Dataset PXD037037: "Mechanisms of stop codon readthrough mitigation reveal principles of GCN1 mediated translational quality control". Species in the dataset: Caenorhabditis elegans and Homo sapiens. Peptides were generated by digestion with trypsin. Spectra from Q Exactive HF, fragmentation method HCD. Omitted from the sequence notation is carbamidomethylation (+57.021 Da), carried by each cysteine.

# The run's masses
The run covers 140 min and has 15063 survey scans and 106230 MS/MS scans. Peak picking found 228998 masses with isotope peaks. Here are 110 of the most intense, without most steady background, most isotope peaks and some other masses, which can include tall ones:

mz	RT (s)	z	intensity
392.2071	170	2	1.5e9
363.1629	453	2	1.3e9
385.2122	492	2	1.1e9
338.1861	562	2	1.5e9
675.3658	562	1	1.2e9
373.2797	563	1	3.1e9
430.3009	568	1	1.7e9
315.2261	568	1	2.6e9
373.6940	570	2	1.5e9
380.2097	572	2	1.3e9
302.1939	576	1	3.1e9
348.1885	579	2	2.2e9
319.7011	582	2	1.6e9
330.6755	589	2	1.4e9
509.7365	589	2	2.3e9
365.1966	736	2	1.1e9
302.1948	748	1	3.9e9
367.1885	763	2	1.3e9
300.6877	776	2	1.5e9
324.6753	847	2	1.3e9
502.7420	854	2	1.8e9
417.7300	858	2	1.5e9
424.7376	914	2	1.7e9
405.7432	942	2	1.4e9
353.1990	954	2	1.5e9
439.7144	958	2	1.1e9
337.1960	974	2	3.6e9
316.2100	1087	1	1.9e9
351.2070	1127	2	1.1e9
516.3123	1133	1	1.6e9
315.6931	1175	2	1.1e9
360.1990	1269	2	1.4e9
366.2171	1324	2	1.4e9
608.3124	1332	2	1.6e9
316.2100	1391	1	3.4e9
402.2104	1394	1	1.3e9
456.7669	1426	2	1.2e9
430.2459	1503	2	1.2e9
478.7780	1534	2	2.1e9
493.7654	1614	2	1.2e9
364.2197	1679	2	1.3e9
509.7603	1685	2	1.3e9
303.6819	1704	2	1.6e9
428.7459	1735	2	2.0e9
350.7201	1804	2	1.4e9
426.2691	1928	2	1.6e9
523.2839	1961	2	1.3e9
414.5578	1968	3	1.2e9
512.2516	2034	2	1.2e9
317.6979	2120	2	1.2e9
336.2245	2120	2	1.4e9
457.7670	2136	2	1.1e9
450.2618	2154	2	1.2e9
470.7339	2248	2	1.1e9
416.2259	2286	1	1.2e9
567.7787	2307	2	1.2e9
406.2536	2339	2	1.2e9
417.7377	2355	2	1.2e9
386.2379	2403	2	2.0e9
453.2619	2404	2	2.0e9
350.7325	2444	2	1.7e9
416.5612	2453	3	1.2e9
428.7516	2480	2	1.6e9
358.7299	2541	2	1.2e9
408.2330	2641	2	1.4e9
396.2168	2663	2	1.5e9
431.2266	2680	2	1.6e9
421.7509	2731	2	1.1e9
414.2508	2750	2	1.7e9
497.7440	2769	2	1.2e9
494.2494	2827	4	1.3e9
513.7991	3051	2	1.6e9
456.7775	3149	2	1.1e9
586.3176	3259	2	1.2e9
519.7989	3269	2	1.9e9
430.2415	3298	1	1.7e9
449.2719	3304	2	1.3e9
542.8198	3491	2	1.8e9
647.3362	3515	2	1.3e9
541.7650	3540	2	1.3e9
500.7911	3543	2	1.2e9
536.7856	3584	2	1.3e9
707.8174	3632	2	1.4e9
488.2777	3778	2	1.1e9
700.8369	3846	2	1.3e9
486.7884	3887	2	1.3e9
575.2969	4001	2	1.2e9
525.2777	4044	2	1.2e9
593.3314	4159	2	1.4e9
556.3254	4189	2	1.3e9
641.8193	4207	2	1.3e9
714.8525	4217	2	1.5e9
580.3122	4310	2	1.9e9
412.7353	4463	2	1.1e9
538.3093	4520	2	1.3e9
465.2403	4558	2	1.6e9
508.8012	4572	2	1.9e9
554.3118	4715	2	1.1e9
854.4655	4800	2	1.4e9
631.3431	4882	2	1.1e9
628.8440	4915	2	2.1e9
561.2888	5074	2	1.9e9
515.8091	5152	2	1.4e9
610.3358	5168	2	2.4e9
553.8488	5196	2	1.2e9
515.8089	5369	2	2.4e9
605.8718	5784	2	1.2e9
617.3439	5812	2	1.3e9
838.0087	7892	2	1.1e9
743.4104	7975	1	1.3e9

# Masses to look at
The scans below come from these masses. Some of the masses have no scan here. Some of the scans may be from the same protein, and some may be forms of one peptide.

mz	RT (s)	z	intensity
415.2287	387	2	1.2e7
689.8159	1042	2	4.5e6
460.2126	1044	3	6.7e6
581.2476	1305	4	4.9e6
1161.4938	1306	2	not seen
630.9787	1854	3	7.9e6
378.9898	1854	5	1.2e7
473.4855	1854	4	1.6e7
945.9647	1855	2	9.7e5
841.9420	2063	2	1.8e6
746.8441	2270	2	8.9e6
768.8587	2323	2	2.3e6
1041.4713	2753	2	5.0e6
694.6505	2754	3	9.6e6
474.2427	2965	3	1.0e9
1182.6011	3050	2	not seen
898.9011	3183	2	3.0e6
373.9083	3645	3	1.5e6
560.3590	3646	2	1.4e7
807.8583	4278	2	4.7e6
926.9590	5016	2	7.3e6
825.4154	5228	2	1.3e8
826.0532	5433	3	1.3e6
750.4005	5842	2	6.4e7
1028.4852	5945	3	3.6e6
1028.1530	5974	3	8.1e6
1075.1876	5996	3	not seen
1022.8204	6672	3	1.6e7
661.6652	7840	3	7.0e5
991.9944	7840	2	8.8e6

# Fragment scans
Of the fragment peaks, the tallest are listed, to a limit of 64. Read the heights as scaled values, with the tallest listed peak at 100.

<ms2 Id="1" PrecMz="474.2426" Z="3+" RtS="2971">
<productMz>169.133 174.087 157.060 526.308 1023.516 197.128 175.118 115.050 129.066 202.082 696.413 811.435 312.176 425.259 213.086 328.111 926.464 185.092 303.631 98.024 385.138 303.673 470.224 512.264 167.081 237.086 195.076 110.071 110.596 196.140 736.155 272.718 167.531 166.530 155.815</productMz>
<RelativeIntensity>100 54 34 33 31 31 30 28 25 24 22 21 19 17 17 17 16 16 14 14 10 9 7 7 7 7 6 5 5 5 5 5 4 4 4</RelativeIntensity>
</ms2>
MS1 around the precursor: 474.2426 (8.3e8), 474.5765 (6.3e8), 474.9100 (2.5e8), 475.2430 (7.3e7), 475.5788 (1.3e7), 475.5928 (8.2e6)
Proposed peptide: no peptide assigned

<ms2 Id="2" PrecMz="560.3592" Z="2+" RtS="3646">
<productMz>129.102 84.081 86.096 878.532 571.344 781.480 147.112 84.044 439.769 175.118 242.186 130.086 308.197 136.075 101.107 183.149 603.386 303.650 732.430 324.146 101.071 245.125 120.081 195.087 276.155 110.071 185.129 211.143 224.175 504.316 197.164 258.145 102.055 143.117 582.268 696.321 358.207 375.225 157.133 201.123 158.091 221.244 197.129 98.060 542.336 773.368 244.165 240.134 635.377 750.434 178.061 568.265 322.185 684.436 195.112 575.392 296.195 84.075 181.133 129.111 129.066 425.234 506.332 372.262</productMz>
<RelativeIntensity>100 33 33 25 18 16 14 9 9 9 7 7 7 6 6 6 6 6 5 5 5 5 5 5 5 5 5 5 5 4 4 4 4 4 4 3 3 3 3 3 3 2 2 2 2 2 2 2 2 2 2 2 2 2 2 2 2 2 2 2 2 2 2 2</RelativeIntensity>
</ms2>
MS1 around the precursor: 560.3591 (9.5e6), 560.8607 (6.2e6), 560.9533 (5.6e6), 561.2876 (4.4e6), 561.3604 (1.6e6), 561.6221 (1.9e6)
Proposed peptide: KLPPLPVVEK (prob. 0.99)
Assigned peaks: 84.044: Imm-E-H2O; 84.081: Imm-K-NH3; 86.096: Imm-L/I; 101.107: a1; 102.055: Imm-E; 129.102: y1-H2O; 130.086: y1-NH3; 147.112: y1; 224.175: b2-H2O; 242.186: b2; 258.145: y2-H2O; 276.155: y2; 296.195: int(PVV); 308.197: int(LPP); 375.225: y3; 439.769: y8++; 504.316: int(PPLPV); 506.332: int(PLPVV); 571.344: y5; 603.386: int(PPLPVV); 635.377: int(PLPVVE); 781.480: y7; 878.532: y8

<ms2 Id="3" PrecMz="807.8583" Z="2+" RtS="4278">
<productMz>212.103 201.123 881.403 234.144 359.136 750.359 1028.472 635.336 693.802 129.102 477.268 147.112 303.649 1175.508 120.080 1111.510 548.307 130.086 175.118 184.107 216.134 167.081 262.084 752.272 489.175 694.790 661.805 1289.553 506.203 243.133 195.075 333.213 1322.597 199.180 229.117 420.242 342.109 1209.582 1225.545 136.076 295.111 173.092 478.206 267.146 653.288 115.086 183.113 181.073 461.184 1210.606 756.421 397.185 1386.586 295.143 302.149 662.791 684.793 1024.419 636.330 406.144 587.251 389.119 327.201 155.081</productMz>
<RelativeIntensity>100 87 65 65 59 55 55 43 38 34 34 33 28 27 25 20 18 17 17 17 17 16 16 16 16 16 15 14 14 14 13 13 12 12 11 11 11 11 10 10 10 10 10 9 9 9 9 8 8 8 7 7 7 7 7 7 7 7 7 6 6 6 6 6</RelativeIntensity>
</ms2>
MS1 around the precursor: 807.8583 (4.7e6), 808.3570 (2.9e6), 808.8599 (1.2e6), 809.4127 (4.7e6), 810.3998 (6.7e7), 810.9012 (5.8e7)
Proposed peptide: DIPNM[+15.9949]FMDSAGSVSK (prob. 0.99)
Assigned peaks: 120.080: Imm-F; 129.102: y1-H2O; 130.086: y1-NH3; 147.112: y1; 184.107: int(PN-CO); 201.123: a2; 212.103: int(PN); 216.134: y2-H2O; 229.117: b2; 234.144: y2; 262.084: int(NM[+15.9949]); 295.111: int(M[+15.9949]F); 333.213: y3; 359.136: int(PNM[+15.9949]); 420.242: y4; 477.268: y5; 506.203: int(PNM[+15.9949]F); 548.307: y6; 587.251: b5; 635.336: y7; 661.805: y13-CH4SO++; 684.793: y13-H2O++; 693.802: y13++; 750.359: y8; 752.272: int(PNM[+15.9949]FMD); 881.403: y9; 1028.472: y10; 1111.510: y11-CH4SO; 1175.508: y11; 1225.545: y12-CH4SO; 1289.553: y12; 1322.597: y13-CH4SO; 1386.586: y13

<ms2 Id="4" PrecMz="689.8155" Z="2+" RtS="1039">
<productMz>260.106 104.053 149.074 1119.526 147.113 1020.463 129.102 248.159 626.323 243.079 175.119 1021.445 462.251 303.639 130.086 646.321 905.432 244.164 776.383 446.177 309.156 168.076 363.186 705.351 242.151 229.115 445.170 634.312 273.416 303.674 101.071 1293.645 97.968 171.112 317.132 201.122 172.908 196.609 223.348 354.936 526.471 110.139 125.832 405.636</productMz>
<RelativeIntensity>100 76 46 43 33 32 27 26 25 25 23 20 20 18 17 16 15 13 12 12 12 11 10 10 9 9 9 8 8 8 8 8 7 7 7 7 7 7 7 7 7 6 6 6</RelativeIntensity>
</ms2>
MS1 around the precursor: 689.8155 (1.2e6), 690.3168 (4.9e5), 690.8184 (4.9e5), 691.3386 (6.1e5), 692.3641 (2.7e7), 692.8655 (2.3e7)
Proposed peptide: MQVDEAASREDK (prob. 0.99)
Assigned peaks: 101.071: Imm-Q; 104.053: Imm-M; 129.102: y1-H2O; 130.086: y1-NH3; 147.113: y1; 243.079: b2-NH3; 260.106: b2; 634.312: y5; 705.351: y6; 776.383: y7; 905.432: y8; 1020.463: y9; 1119.526: y10

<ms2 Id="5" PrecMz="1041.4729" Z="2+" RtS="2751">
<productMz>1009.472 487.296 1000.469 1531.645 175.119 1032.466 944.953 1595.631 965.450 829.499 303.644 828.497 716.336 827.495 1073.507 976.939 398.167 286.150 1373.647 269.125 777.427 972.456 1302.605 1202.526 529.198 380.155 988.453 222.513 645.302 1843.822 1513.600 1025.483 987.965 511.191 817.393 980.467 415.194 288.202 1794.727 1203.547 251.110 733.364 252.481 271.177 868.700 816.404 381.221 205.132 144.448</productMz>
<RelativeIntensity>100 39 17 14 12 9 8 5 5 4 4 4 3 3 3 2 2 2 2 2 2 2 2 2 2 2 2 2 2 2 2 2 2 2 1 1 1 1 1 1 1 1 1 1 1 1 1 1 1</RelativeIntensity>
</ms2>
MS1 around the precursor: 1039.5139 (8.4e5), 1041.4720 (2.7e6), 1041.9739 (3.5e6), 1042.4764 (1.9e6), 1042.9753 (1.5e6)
Proposed peptide: EREMVATQQEM[+15.9949]MDAQLR (prob. 0.95)
Assigned peaks: 175.119: y1; 269.125: b2-NH3; 271.177: y2-NH3; 286.150: b2; 288.202: y2; 398.167: b3-NH3; 415.194: b3; 487.296: y4; 529.198: b4-NH3; 645.302: b5; 716.336: b6; 733.364: y6; 816.404: y7-CH4SO; 817.393: b7; 944.953: y16-CH4SO++; 976.939: y16++; 1009.472: p-CH4SO++; 1032.466: p-H2O++; 1073.507: b9; 1202.526: b10; 1302.605: y11-CH4SO; 1373.647: y12-CH4SO; 1531.645: b13-CH4SO; 1595.631: b13; 1794.727: b15; 1843.822: b16-CH4SO

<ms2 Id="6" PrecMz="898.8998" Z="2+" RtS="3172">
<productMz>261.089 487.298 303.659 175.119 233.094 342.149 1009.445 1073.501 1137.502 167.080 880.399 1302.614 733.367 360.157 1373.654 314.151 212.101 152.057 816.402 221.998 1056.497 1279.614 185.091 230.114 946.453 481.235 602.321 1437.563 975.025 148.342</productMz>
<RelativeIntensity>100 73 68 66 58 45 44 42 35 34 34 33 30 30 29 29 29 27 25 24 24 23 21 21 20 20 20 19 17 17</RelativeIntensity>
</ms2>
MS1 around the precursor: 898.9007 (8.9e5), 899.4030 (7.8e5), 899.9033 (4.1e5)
Against scan 5, the neutral mass is about 285.15 Da lighter. The peaks in common include that scan's y1, y4 and y6. Moved by the same mass: scan 5's b5 to 360.157 (b3 here).
Proposed peptide: EMVATQQEM[+15.9949]MDAQLR (prob. 0.95)
Assigned peaks: 175.119: y1; 212.101: int(TQ-H2O); 230.114: int(TQ); 233.094: a2; 261.089: b2; 342.149: b3-H2O; 360.157: b3; 487.298: y4; 602.321: y5; 733.367: y6; 816.402: y7-CH4SO; 880.399: y7; 1009.445: y8; 1073.501: y9-CH4SO; 1137.502: y9; 1302.614: y11-CH4SO; 1373.654: y12-CH4SO

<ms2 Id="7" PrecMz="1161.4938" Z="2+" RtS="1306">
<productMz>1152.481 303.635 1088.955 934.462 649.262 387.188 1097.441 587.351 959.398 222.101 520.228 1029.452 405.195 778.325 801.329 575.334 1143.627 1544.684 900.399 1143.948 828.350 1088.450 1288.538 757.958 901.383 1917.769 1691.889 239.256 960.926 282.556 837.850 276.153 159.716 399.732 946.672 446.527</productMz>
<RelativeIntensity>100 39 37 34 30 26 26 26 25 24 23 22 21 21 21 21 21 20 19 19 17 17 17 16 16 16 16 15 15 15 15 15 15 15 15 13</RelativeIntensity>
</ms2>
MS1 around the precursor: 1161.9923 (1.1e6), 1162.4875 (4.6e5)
Proposed peptide: EQREEEVEEEEKEEDEEK (prob. 0.90)
Assigned peaks: 276.153: y2; 387.188: y3-H2O; 405.195: y3; 520.228: y4; 649.262: y5; 778.325: y6; 801.329: b6; 828.350: b13-H2O++; 900.399: b7; 959.398: b15++; 1029.452: b8; 1088.450: b17++; 1088.955: b17++ M+1; 1152.481: p-H2O++; 1544.684: b12; 1917.769: b15

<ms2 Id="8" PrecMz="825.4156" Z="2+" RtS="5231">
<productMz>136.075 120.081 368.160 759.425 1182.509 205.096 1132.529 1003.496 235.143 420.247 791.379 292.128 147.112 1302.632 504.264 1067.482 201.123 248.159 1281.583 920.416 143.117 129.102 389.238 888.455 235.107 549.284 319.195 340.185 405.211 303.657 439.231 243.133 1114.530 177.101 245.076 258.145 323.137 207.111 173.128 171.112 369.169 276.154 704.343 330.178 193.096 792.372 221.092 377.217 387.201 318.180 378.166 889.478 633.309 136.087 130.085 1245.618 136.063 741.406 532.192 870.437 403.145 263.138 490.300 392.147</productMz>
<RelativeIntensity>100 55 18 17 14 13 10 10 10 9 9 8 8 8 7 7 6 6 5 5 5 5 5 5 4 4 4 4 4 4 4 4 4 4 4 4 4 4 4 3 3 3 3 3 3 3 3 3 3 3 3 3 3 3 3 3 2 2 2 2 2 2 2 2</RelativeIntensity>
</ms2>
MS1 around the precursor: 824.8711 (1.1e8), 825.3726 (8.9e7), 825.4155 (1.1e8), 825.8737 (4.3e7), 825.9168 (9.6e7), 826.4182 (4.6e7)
Proposed peptide: LSFGLEDEPLETATK (prob. 0.99)
Assigned peaks: 120.081: Imm-F; 129.102: y1-H2O; 130.085: y1-NH3; 147.112: y1; 173.128: a2; 201.123: b2; 248.159: y2; 292.128: int(SFG); 318.180: int(FGL); 319.195: y3; 330.178: b3-H2O; 340.185: int(EPL); 377.217: a4; 387.201: b4-H2O; 405.211: b4; 420.247: y4; 549.284: y5; 741.406: y7-H2O; 759.425: y7; 870.437: y8-H2O; 888.455: y8; 1003.496: y9; 1114.530: y10-H2O; 1132.529: y10; 1245.618: y11; 1302.632: y12
Probable co-eluting peptide: FGYVDFESAEDLEK, charge 2, m/z 824.87; its peaks: 205.096: b2; 276.154: y2; 368.160: b3; 389.238: y3; 504.264: y4; 633.309: y5; 704.343: y6; 791.379: y7; 920.416: y8; 1067.482: y9; 1182.509: y10; 1281.583: y11

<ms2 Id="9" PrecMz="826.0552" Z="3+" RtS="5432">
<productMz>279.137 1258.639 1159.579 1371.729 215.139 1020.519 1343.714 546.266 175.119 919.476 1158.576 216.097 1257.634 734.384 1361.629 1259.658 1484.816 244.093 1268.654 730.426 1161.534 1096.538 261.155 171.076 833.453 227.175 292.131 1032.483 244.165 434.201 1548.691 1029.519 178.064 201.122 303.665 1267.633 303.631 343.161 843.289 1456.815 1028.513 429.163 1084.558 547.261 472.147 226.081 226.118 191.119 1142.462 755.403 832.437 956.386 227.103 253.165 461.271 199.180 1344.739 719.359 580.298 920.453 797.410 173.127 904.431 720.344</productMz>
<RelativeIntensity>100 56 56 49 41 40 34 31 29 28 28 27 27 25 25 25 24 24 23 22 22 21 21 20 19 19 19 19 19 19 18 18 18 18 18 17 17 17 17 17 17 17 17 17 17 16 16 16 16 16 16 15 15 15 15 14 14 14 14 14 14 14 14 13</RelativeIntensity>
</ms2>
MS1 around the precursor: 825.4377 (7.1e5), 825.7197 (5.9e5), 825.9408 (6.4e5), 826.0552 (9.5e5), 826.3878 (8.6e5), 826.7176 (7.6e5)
Proposed peptide: TSTSNVEQYQAM[+15.9949]VTSLEESLNK via the M+1 peak (prob. 0.85)
Assigned peaks: 171.076: b2-H2O; 261.155: y2; 461.271: y4; 719.359: y6; 832.437: y7; 919.476: y8; 1020.519: y9

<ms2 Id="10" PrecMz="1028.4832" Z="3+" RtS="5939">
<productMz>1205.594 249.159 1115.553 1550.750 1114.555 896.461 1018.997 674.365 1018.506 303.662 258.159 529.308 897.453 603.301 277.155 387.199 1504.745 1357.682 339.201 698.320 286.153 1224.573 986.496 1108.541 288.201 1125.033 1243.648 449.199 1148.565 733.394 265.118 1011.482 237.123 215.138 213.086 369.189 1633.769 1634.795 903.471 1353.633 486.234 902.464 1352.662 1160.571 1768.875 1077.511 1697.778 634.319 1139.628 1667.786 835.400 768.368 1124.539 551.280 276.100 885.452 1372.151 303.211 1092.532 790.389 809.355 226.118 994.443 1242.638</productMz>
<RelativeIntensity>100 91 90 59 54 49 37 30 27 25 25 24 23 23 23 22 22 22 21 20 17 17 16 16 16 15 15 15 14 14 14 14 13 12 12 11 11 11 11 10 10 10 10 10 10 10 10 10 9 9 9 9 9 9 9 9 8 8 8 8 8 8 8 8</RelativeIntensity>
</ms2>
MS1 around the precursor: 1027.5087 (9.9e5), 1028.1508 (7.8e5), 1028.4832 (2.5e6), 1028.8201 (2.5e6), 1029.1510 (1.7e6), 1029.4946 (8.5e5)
Proposed peptide: YLGDASVEPDPLQM[+15.9949]PTFPPDYGFPERK via the M+1 peak (prob. 0.60); or YLGDASVEPDPLQ[+0.9840]M[+15.9949]PTFPPDYGFPERK (prob. 0.30)
Assigned peaks (best match): 213.086: int(PD); 249.159: a2; 276.100: int(QM[+15.9949]); 277.155: b2; 303.211: y2; 339.201: int(PLQ); 449.199: b4; 486.234: int(PLQM[+15.9949]); 529.308: y4; 551.280: int(PDPLQ); 603.301: y10++; 698.320: int(PDPLQM[+15.9949]); 733.394: y6; 835.400: b8; 896.461: y7; 986.496: y17-CH4SO++; 1011.482: y8; 1018.506: y17++; 1092.532: y19-CH4SO++; 1108.541: y9; 1115.553: y19-H2O++; 1124.539: y19++; 1125.033: y19++ M+1; 1205.594: y10; 1352.662: y11; 1550.750: y13; 1697.778: y14

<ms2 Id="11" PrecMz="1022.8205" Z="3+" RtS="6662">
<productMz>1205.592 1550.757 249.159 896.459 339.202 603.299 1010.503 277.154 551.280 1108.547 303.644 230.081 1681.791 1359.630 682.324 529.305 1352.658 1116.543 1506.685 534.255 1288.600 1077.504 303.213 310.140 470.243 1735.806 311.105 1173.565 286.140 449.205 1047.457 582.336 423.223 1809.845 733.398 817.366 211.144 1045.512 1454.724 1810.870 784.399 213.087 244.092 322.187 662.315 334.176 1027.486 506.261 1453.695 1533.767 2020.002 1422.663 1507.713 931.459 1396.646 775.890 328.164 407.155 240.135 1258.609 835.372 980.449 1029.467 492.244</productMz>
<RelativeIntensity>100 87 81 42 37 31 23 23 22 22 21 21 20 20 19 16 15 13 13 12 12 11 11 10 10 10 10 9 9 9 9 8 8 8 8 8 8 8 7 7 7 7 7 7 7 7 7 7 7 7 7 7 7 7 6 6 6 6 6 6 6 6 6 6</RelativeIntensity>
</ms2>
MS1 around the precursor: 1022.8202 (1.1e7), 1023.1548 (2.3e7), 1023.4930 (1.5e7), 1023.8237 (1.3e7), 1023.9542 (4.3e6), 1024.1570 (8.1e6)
Proposed peptide: YLGDASVEPDPLQMPTFPPDYGFPERK (prob. 0.99)
Assigned peaks: 211.144: int(PL); 213.087: int(PD); 244.092: int(GDA); 249.159: a2; 277.154: b2; 286.140: int(LGD); 303.213: y2; 310.140: int(PDP); 334.176: b3; 339.202: int(PLQ); 423.223: int(PDPL); 449.205: b4; 470.243: int(PLQM); 529.305: y4; 551.280: int(PDPLQ); 603.299: y10++; 682.324: int(PDPLQM); 733.398: y6; 775.890: y13++; 817.366: b8-H2O; 835.372: b8; 896.459: y7; 1010.503: y17++; 1029.467: b10-H2O; 1047.457: b10; 1108.547: y9; 1116.543: y19++; 1205.592: y10; 1352.658: y11; 1453.695: y12; 1550.757: y13; 1681.791: y14; 1809.845: y15; 2020.002: y17

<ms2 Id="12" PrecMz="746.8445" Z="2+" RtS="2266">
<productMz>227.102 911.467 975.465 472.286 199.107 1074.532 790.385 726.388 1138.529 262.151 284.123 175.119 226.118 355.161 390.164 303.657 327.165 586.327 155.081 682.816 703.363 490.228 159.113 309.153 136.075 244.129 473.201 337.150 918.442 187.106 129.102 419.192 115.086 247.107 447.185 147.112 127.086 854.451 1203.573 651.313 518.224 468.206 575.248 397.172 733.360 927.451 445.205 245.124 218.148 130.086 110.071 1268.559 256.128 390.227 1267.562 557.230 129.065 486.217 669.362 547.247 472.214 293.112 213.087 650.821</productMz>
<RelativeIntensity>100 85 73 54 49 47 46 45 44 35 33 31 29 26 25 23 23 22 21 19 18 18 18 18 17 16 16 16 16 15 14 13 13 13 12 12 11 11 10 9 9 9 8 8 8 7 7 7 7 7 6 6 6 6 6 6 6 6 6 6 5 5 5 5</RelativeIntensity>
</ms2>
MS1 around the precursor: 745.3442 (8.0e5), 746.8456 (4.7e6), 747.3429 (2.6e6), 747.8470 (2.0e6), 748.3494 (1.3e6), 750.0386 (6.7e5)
Proposed peptide: AGPEYGQGM[+15.9949]NPISR (prob. 0.99)
Assigned peaks: 129.065: b2; 136.075: Imm-Y; 175.119: y1; 226.118: b3; 245.124: y2-NH3; 262.151: y2; 284.123: int(GPE); 327.165: a4; 337.150: b4-H2O; 355.161: b4; 390.164: int(PEY); 447.185: int(GPEY); 472.286: y4; 490.228: a5; 518.224: b5; 547.247: a6; 557.230: b6-H2O; 575.248: b6; 586.327: y5; 669.362: y6-CH4SO; 682.816: y12++; 726.388: y7-CH4SO; 733.360: y6; 790.385: y7; 854.451: y8-CH4SO; 911.467: y9-CH4SO; 918.442: y8; 975.465: y9; 1074.532: y10-CH4SO; 1138.529: y10; 1203.573: y11-CH4SO; 1267.562: y11; 1268.559: y11 M+1

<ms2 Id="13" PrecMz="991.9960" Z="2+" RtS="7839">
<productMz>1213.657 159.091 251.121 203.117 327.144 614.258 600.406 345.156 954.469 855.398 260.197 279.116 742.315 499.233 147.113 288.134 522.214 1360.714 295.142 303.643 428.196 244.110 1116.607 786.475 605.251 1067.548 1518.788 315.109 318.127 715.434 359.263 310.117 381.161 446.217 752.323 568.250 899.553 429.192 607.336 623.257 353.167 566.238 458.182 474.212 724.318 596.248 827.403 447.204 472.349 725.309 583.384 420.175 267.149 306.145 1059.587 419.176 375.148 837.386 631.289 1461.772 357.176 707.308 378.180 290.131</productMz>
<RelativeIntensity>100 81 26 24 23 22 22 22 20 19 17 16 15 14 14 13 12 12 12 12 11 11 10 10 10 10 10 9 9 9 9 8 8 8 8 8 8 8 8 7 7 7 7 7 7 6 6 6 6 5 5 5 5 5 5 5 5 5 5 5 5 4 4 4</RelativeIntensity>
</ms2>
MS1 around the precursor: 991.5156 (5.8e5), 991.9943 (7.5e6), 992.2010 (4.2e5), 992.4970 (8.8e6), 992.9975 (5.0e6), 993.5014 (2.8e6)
Proposed peptide: FMWGTFPGCLADQLVLK (prob. 0.99)
Assigned peaks: 147.113: y1; 159.091: Imm-W; 244.110: int(WG); 251.121: a2; 260.197: y2; 279.116: b2; 288.134: int(GTF-H2O); 290.131: int(MW-CO); 306.145: int(GTF); 315.109: int(PGC); 318.127: int(MW); 327.144: int(WGT-H2O); 345.156: int(WGT); 357.176: int(DQL); 359.263: y3; 375.148: int(MWG); 428.196: int(PGCL); 472.349: y4; 499.233: int(PGCLA); 522.214: b4; 583.384: y5-NH3; 600.406: y5; 605.251: b5-H2O; 607.336: y11++; 614.258: int(PGCLAD); 623.257: b5; 715.434: y6; 752.323: b6-H2O; 786.475: y7; 899.553: y8; 1059.587: y9; 1116.607: y10; 1213.657: y11; 1360.714: y12; 1461.772: y13; 1518.788: y14

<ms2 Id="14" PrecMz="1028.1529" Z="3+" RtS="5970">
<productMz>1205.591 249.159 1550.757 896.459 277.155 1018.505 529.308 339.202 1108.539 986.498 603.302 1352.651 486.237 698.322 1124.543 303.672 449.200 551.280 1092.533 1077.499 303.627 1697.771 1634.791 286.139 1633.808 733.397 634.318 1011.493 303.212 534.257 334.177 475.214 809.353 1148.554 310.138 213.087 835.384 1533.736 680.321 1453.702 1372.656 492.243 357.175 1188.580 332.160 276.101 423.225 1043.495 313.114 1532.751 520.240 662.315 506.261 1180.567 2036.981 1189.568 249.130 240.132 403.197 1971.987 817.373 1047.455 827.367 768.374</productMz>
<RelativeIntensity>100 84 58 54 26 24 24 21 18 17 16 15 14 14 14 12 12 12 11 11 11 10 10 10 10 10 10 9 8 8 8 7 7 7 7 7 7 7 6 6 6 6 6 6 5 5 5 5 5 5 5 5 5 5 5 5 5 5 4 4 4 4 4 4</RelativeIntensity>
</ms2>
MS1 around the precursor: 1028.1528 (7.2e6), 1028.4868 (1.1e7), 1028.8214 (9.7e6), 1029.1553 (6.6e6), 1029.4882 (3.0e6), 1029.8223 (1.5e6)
Relative to scan 11, the neutral mass is about 16.00 Da heavier. Recurring here: that scan's y6, y7, y9, y10, y10++, y11, y12 and y13. Shifted by that mass, divided by the ion's charge: that scan's y14 to 1697.771, y17++ to 1018.505, y19++ to 1124.543.
Proposed peptide: YLGDASVEPDPLQM[+15.9949]PTFPPDYGFPERK (prob. 0.99)
Assigned peaks: 213.087: int(PD); 249.159: a2; 276.101: int(QM[+15.9949]); 277.155: b2; 286.139: int(LGD); 303.212: y2; 310.138: int(PDP); 334.177: b3; 339.202: int(PLQ); 357.175: int(LGDA); 423.225: int(PDPL); 449.200: b4; 486.237: int(PLQM[+15.9949]); 492.243: a5; 520.240: b5; 529.308: y4; 551.280: int(PDPLQ); 603.302: y10++; 733.397: y6; 817.373: b8-H2O; 835.384: b8; 896.459: y7; 986.498: y17-CH4SO++; 1011.493: y8; 1018.505: y17++; 1047.455: b10; 1092.533: y19-CH4SO++; 1108.539: y9; 1124.543: y19++; 1180.567: y20-NH3++; 1188.580: y10-NH3; 1205.591: y10; 1352.651: y11; 1453.702: y12; 1532.751: y13-H2O; 1533.736: y13-NH3; 1550.757: y13; 1697.771: y14; 1971.987: y17-CH4SO

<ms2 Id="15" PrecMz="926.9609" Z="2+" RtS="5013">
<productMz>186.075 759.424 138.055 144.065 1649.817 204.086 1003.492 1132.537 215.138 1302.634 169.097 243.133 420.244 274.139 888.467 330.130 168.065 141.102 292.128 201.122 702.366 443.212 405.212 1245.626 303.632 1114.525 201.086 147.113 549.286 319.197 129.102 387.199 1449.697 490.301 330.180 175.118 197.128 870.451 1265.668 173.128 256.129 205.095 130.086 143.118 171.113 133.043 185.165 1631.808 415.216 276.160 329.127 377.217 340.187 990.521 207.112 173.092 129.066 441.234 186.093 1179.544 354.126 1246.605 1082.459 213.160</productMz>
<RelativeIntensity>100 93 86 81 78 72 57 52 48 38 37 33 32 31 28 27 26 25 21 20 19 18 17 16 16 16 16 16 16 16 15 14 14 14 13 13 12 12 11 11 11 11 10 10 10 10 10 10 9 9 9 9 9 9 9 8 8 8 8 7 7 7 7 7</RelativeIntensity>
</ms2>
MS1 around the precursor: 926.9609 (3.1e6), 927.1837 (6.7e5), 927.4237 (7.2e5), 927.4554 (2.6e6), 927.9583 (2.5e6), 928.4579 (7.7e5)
Proposed peptide: LSFGLEDEPLETATK and O-linked sugar of composition HexNAc1 (+203.079 Da), position not fixed by the fragments (prob. 0.90)
Assigned peaks: 129.102: y1-H2O; 130.086: y1-NH3; 138.055: HexNAc fragment oxonium; 143.118: int(GL-CO); 144.065: HexNAc fragment oxonium; 147.113: y1; 168.065: HexNAc-2H2O oxonium; 171.113: int(GL); 173.092: int(TA); 173.128: a2; 186.075: HexNAc-H2O oxonium; 201.122: b2; 204.086: HexNAc oxonium; 205.095: int(FG); 215.138: int(LE-CO); 243.133: int(LE); 256.129: int(TAT-H2O); 274.139: int(TAT); 292.128: int(SFG); 319.197: y3; 330.180: b3-H2O; 340.187: int(EPL); 377.217: a4; 387.199: b4-H2O; 405.212: b4; 415.216: int(LETA); 420.244: y4; 441.234: int(PLET); 549.286: y5; 759.424: y7; 870.451: y8-H2O; 888.467: y8; 1003.492: y9; 1114.525: y10-H2O; 1132.537: y10; 1245.626: y11; 1302.634: y12; 1449.697: y13; 1649.817: Y0

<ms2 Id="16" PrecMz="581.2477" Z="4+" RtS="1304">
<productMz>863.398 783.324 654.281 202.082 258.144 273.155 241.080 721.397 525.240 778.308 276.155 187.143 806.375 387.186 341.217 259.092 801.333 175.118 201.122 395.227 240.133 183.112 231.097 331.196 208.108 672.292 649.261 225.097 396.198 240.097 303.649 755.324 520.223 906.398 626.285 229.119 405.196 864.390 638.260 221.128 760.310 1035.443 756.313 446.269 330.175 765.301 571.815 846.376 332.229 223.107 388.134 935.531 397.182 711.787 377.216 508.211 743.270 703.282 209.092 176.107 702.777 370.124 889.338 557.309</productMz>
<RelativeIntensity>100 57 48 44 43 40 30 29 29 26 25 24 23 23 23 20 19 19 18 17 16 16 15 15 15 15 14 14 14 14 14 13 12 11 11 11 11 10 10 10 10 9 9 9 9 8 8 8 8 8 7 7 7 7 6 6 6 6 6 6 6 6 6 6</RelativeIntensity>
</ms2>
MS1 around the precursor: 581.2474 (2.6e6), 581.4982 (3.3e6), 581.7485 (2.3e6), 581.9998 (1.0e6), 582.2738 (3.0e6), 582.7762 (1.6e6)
Same neutral mass as scan 7, in a different charge state and at about the same time. Shared peaks include scan 7's b6, y2, y3, y4, y5 and y6.
Proposed peptide: EQREEEVEEEEKEEDEEK (prob. 0.99)
Assigned peaks: 201.122: int(EV-CO); 229.119: int(EV); 231.097: int(EE-CO); 240.097: b2-H2O; 241.080: b2-NH3; 258.144: y2-H2O; 259.092: int(EE); 276.155: y2; 370.124: int(EEE-H2O); 387.186: y3-H2O; 388.134: int(EEE); 396.198: b3-H2O; 397.182: b3-NH3; 405.196: y3; 520.223: y4; 525.240: b4-H2O; 638.260: y10-H2O++; 649.261: y5; 654.281: b5-H2O; 672.292: b5; 702.777: y11-H2O++; 703.282: y11-NH3++; 711.787: y11++; 778.308: y6; 783.324: b6-H2O; 801.333: b6; 906.398: y7; 1035.443: y8

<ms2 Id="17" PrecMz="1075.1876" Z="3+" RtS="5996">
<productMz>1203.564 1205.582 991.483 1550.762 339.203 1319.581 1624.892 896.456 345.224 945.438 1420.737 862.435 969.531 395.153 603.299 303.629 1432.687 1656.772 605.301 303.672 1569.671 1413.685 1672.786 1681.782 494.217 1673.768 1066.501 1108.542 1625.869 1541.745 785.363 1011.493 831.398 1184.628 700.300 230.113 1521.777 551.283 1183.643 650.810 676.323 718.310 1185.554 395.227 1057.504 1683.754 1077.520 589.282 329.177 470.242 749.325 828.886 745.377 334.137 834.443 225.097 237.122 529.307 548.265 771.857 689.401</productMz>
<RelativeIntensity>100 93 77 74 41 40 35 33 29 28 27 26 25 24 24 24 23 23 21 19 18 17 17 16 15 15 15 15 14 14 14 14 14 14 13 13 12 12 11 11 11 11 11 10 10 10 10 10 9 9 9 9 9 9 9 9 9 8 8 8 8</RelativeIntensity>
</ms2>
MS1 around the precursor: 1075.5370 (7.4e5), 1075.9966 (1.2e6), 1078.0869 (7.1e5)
Proposed peptide: RYLGDASVEPDPLQMPTFPPDYGFPERK via the M+1 peak (prob. 0.90)
Assigned peaks: 339.203: int(PLQ); 470.242: int(PLQM); 529.307: y4; 551.283: int(PDPLQ); 603.299: y10++; 605.301: b5; 650.810: b12++; 745.377: b7-H2O; 834.443: a8; 862.435: b8; 896.456: y7; 991.483: b9; 1011.493: y8; 1108.542: y9; 1185.554: b11-H2O; 1203.564: b11; 1205.582: y10; 1413.685: b13; 1541.745: b14; 1550.762: y13; 1672.786: b15; 1681.782: y14

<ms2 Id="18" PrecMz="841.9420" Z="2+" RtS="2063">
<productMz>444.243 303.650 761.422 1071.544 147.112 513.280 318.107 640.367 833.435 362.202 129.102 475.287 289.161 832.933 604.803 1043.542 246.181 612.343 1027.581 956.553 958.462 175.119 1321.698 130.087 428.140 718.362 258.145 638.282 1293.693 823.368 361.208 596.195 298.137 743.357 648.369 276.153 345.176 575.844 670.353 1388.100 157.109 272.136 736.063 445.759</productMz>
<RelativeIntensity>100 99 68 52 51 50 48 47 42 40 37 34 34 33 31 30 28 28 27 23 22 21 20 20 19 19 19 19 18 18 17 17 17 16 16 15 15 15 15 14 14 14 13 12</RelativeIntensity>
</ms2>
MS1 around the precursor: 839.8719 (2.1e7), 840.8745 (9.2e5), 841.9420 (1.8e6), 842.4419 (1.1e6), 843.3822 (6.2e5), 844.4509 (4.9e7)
Proposed peptide: RQLDTETNLHLNTK (prob. 0.99)
Assigned peaks: 129.102: y1-H2O; 130.087: y1-NH3; 147.112: y1; 345.176: y3-NH3; 362.202: y3; 475.287: y4; 513.280: b4; 604.803: b10++; 612.343: y5; 718.362: b12++; 743.357: b6; 832.933: p-H2O++; 833.435: p-NH3++; 958.462: b8; 1043.542: a9; 1071.544: b9; 1293.693: a11; 1321.698: b11

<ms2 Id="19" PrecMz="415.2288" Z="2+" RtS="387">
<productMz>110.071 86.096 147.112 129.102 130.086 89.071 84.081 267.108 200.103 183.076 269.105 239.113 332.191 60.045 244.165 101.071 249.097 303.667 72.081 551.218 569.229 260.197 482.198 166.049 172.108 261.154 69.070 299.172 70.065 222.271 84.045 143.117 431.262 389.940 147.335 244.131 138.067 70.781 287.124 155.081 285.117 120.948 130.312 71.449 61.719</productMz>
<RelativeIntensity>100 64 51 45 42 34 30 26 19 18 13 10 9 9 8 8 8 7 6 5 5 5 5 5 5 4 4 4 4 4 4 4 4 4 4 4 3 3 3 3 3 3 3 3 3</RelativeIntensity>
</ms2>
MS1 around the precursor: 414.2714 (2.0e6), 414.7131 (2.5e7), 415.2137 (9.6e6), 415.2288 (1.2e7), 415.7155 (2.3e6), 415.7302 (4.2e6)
Proposed peptide: AQQAVANK (prob. 0.75)
Assigned peaks: 72.081: Imm-V; 84.045: Imm-Q-NH3; 84.081: Imm-K-NH3; 101.071: Imm-Q; 129.102: y1-H2O; 130.086: y1-NH3; 147.112: y1; 172.108: a2; 183.076: b2-NH3; 200.103: b2; 244.131: y2-NH3; 261.154: y2; 299.172: int(QAV); 332.191: y3; 431.262: y4

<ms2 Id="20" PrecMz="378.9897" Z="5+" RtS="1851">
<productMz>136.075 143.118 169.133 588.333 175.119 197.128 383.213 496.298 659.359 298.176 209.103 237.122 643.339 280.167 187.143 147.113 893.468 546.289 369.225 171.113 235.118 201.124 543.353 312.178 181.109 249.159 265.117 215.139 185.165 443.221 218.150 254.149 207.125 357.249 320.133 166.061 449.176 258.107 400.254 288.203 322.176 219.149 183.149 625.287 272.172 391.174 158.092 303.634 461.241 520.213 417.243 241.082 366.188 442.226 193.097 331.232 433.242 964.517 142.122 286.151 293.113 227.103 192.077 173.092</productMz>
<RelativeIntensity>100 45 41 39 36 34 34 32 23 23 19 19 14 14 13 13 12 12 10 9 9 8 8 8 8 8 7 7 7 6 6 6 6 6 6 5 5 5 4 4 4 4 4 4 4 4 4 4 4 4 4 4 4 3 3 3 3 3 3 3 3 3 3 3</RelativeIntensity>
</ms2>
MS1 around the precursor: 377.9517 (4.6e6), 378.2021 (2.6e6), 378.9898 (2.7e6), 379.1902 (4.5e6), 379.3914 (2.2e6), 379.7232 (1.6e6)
Proposed peptide: PVTYEEAHAPHYIAHR (prob. 0.99)
Assigned peaks: 136.075: Imm-Y; 158.092: y1-NH3; 169.133: a2; 175.119: y1; 181.109: int(AH-CO); 197.128: b2; 201.124: int(VT); 207.125: int(PH-CO); 209.103: int(AH); 235.118: int(PH); 237.122: int(TY-CO); 265.117: int(TY); 280.167: b3-H2O; 293.113: int(YE); 298.176: b3; 312.178: y2; 322.176: y8+++; 366.188: y3-NH3; 383.213: y3; 433.242: a4; 443.221: b4-H2O; 461.241: b4; 496.298: y4; 659.359: y5; 893.468: y7; 964.517: y8

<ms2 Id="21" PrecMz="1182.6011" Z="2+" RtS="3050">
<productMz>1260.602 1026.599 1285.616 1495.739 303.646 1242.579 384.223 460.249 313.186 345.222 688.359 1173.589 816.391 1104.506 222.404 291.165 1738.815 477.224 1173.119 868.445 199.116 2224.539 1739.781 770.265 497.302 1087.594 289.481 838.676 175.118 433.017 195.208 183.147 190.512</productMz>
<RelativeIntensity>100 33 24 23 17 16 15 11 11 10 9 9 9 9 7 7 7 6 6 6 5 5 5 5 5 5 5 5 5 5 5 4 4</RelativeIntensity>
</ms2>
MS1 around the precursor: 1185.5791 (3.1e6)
Proposed peptide: ALQALQNEPIPERSPQNGESGK via the M+1 peak (prob. 0.90)
Assigned peaks: 291.165: y3; 313.186: b3; 384.223: b4; 477.224: y5; 497.302: b5; 816.391: y8; 868.445: b8; 1173.119: p-H2O++; 1173.589: p-NH3++; 1285.616: y12; 1495.739: y14; 1738.815: y16

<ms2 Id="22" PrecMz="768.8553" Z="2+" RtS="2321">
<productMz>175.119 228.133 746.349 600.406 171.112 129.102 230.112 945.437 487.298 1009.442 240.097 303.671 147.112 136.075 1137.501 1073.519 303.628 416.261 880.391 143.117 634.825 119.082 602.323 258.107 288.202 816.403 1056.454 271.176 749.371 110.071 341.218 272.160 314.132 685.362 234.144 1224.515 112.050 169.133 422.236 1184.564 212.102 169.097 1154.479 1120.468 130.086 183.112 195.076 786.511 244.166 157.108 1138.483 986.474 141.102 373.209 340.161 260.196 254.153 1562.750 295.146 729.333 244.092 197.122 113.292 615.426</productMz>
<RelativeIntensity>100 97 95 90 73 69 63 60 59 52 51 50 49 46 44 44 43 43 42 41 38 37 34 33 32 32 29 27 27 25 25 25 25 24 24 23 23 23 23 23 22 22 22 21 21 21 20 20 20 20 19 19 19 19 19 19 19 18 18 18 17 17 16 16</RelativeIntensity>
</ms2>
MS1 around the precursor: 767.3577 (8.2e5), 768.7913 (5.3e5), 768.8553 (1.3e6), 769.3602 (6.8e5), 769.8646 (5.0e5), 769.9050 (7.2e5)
Against scan 6, the neutral mass is about 260.09 Da lighter. Recurring here: scan 6's y1, y4, y5, y7, y8 and y9.
Proposed peptide: VATQQEMM[+15.9949]DAQLR (prob. 0.85); or VATQQEM[+15.9949]MDAQLR (prob. 0.15)
Assigned peaks (best match): 143.117: a2; 157.108: y1-H2O; 171.112: b2; 175.119: y1; 244.166: a3; 254.153: b3-H2O; 271.176: y2-NH3; 272.160: b3; 288.202: y2; 416.261: y3; 487.298: y4; 602.323: y5; 685.362: y6-CH4SO; 816.403: y7-CH4SO; 880.391: y7; 945.437: y8-CH4SO; 1009.442: y8; 1120.468: y9-NH3; 1137.501: y9

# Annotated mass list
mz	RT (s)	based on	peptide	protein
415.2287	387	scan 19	AQQAVANK (uncertain)	STAU2, if the peptide is right
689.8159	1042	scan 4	MQVDEAASREDK	HIRIP3
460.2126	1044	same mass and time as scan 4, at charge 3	MQVDEAASREDK	HIRIP3
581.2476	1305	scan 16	EQREEEVEEEEKEEDEEK	HIRIP3
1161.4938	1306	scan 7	EQREEEVEEEEKEEDEEK	HIRIP3
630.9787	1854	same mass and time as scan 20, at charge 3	PVTYEEAHAPHYIAHR	MRPS24
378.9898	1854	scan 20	PVTYEEAHAPHYIAHR	MRPS24
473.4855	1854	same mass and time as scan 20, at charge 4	PVTYEEAHAPHYIAHR	MRPS24
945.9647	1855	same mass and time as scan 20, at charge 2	PVTYEEAHAPHYIAHR	MRPS24
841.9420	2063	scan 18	RQLDTETNLHLNTK	TPR
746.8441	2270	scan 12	AGPEYGQGM[+15.9949]NPISR	STAU2
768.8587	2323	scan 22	VATQQEMM[+15.9949]DAQLR (site uncertain)	NDUFB7
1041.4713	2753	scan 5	EREMVATQQEM[+15.9949]MDAQLR	NDUFB7
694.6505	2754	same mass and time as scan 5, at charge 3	EREMVATQQEM[+15.9949]MDAQLR	NDUFB7
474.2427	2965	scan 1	unlabelled	-
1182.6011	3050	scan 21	ALQALQNEPIPERSPQNGESGK via the M+1 peak	STAU2
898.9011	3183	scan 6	EMVATQQEM[+15.9949]MDAQLR	NDUFB7
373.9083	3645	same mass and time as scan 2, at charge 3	KLPPLPVVEK	STAU2
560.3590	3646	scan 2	KLPPLPVVEK	STAU2
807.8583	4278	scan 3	DIPNM[+15.9949]FMDSAGSVSK	ERLIN2
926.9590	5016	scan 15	LSFGLEDEPLETATK plus O-linked sugar of composition HexNAc1 (+203.079 Da), site not determined	ERLIN2
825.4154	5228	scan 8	LSFGLEDEPLETATK	ERLIN2
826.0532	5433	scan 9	TSTSNVEQYQAM[+15.9949]VTSLEESLNK via the M+1 peak	TPR
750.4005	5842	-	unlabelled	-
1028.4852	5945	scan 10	YLGDASVEPDPLQM[+15.9949]PTFPPDYGFPERK via the M+1 peak (uncertain)	NDUFB7
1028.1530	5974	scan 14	YLGDASVEPDPLQM[+15.9949]PTFPPDYGFPERK	NDUFB7
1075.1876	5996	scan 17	RYLGDASVEPDPLQMPTFPPDYGFPERK via the M+1 peak	NDUFB7
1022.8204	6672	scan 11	YLGDASVEPDPLQMPTFPPDYGFPERK	NDUFB7
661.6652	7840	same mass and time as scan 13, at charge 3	FMWGTFPGCLADQLVLK	MRPS24
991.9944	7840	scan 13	FMWGTFPGCLADQLVLK	MRPS24

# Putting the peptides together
- Scans 2, 12 and 21: 3 peptides of Double-stranded RNA-binding protein Staufen homolog 2 (STAU2, Q9NUL3, Homo sapiens). These scans cover residues 175-196, 274-283 and 298-311 of its 570 residues. Scan 19 may belong here too.
- Scans 3, 8 and 15: 2 peptides of Erlin-2 (ERLIN2, O94905, Homo sapiens). These scans cover residues 300-314 and 323-337 of its 339 residues.
- Scans 4, 7 and 16: 2 peptides of HIRA-interacting protein 3 (HIRIP3, Q9BW71, Homo sapiens). These scans cover residues 61-72 and 237-254 of its 556 residues.
- Scans 5, 6, 10, 11, 14, 17 and 22: 5 peptides of NADH dehydrogenase [ubiquinone] 1 beta subcomplex subunit 7 (NDUFB7, P17568, Homo sapiens). These scans cover residues 8-52 of its 137 residues.
- Scans 9 and 18: 2 peptides of Nucleoprotein TPR (TPR, P12270, Homo sapiens). These scans cover residues 878-891 and 957-978 of its 2363 residues.
- Scans 13 and 20: 2 peptides of Small ribosomal subunit protein uS3m (MRPS24, Q96EL2, Homo sapiens). These scans cover residues 50-65 and 95-111 of its 167 residues.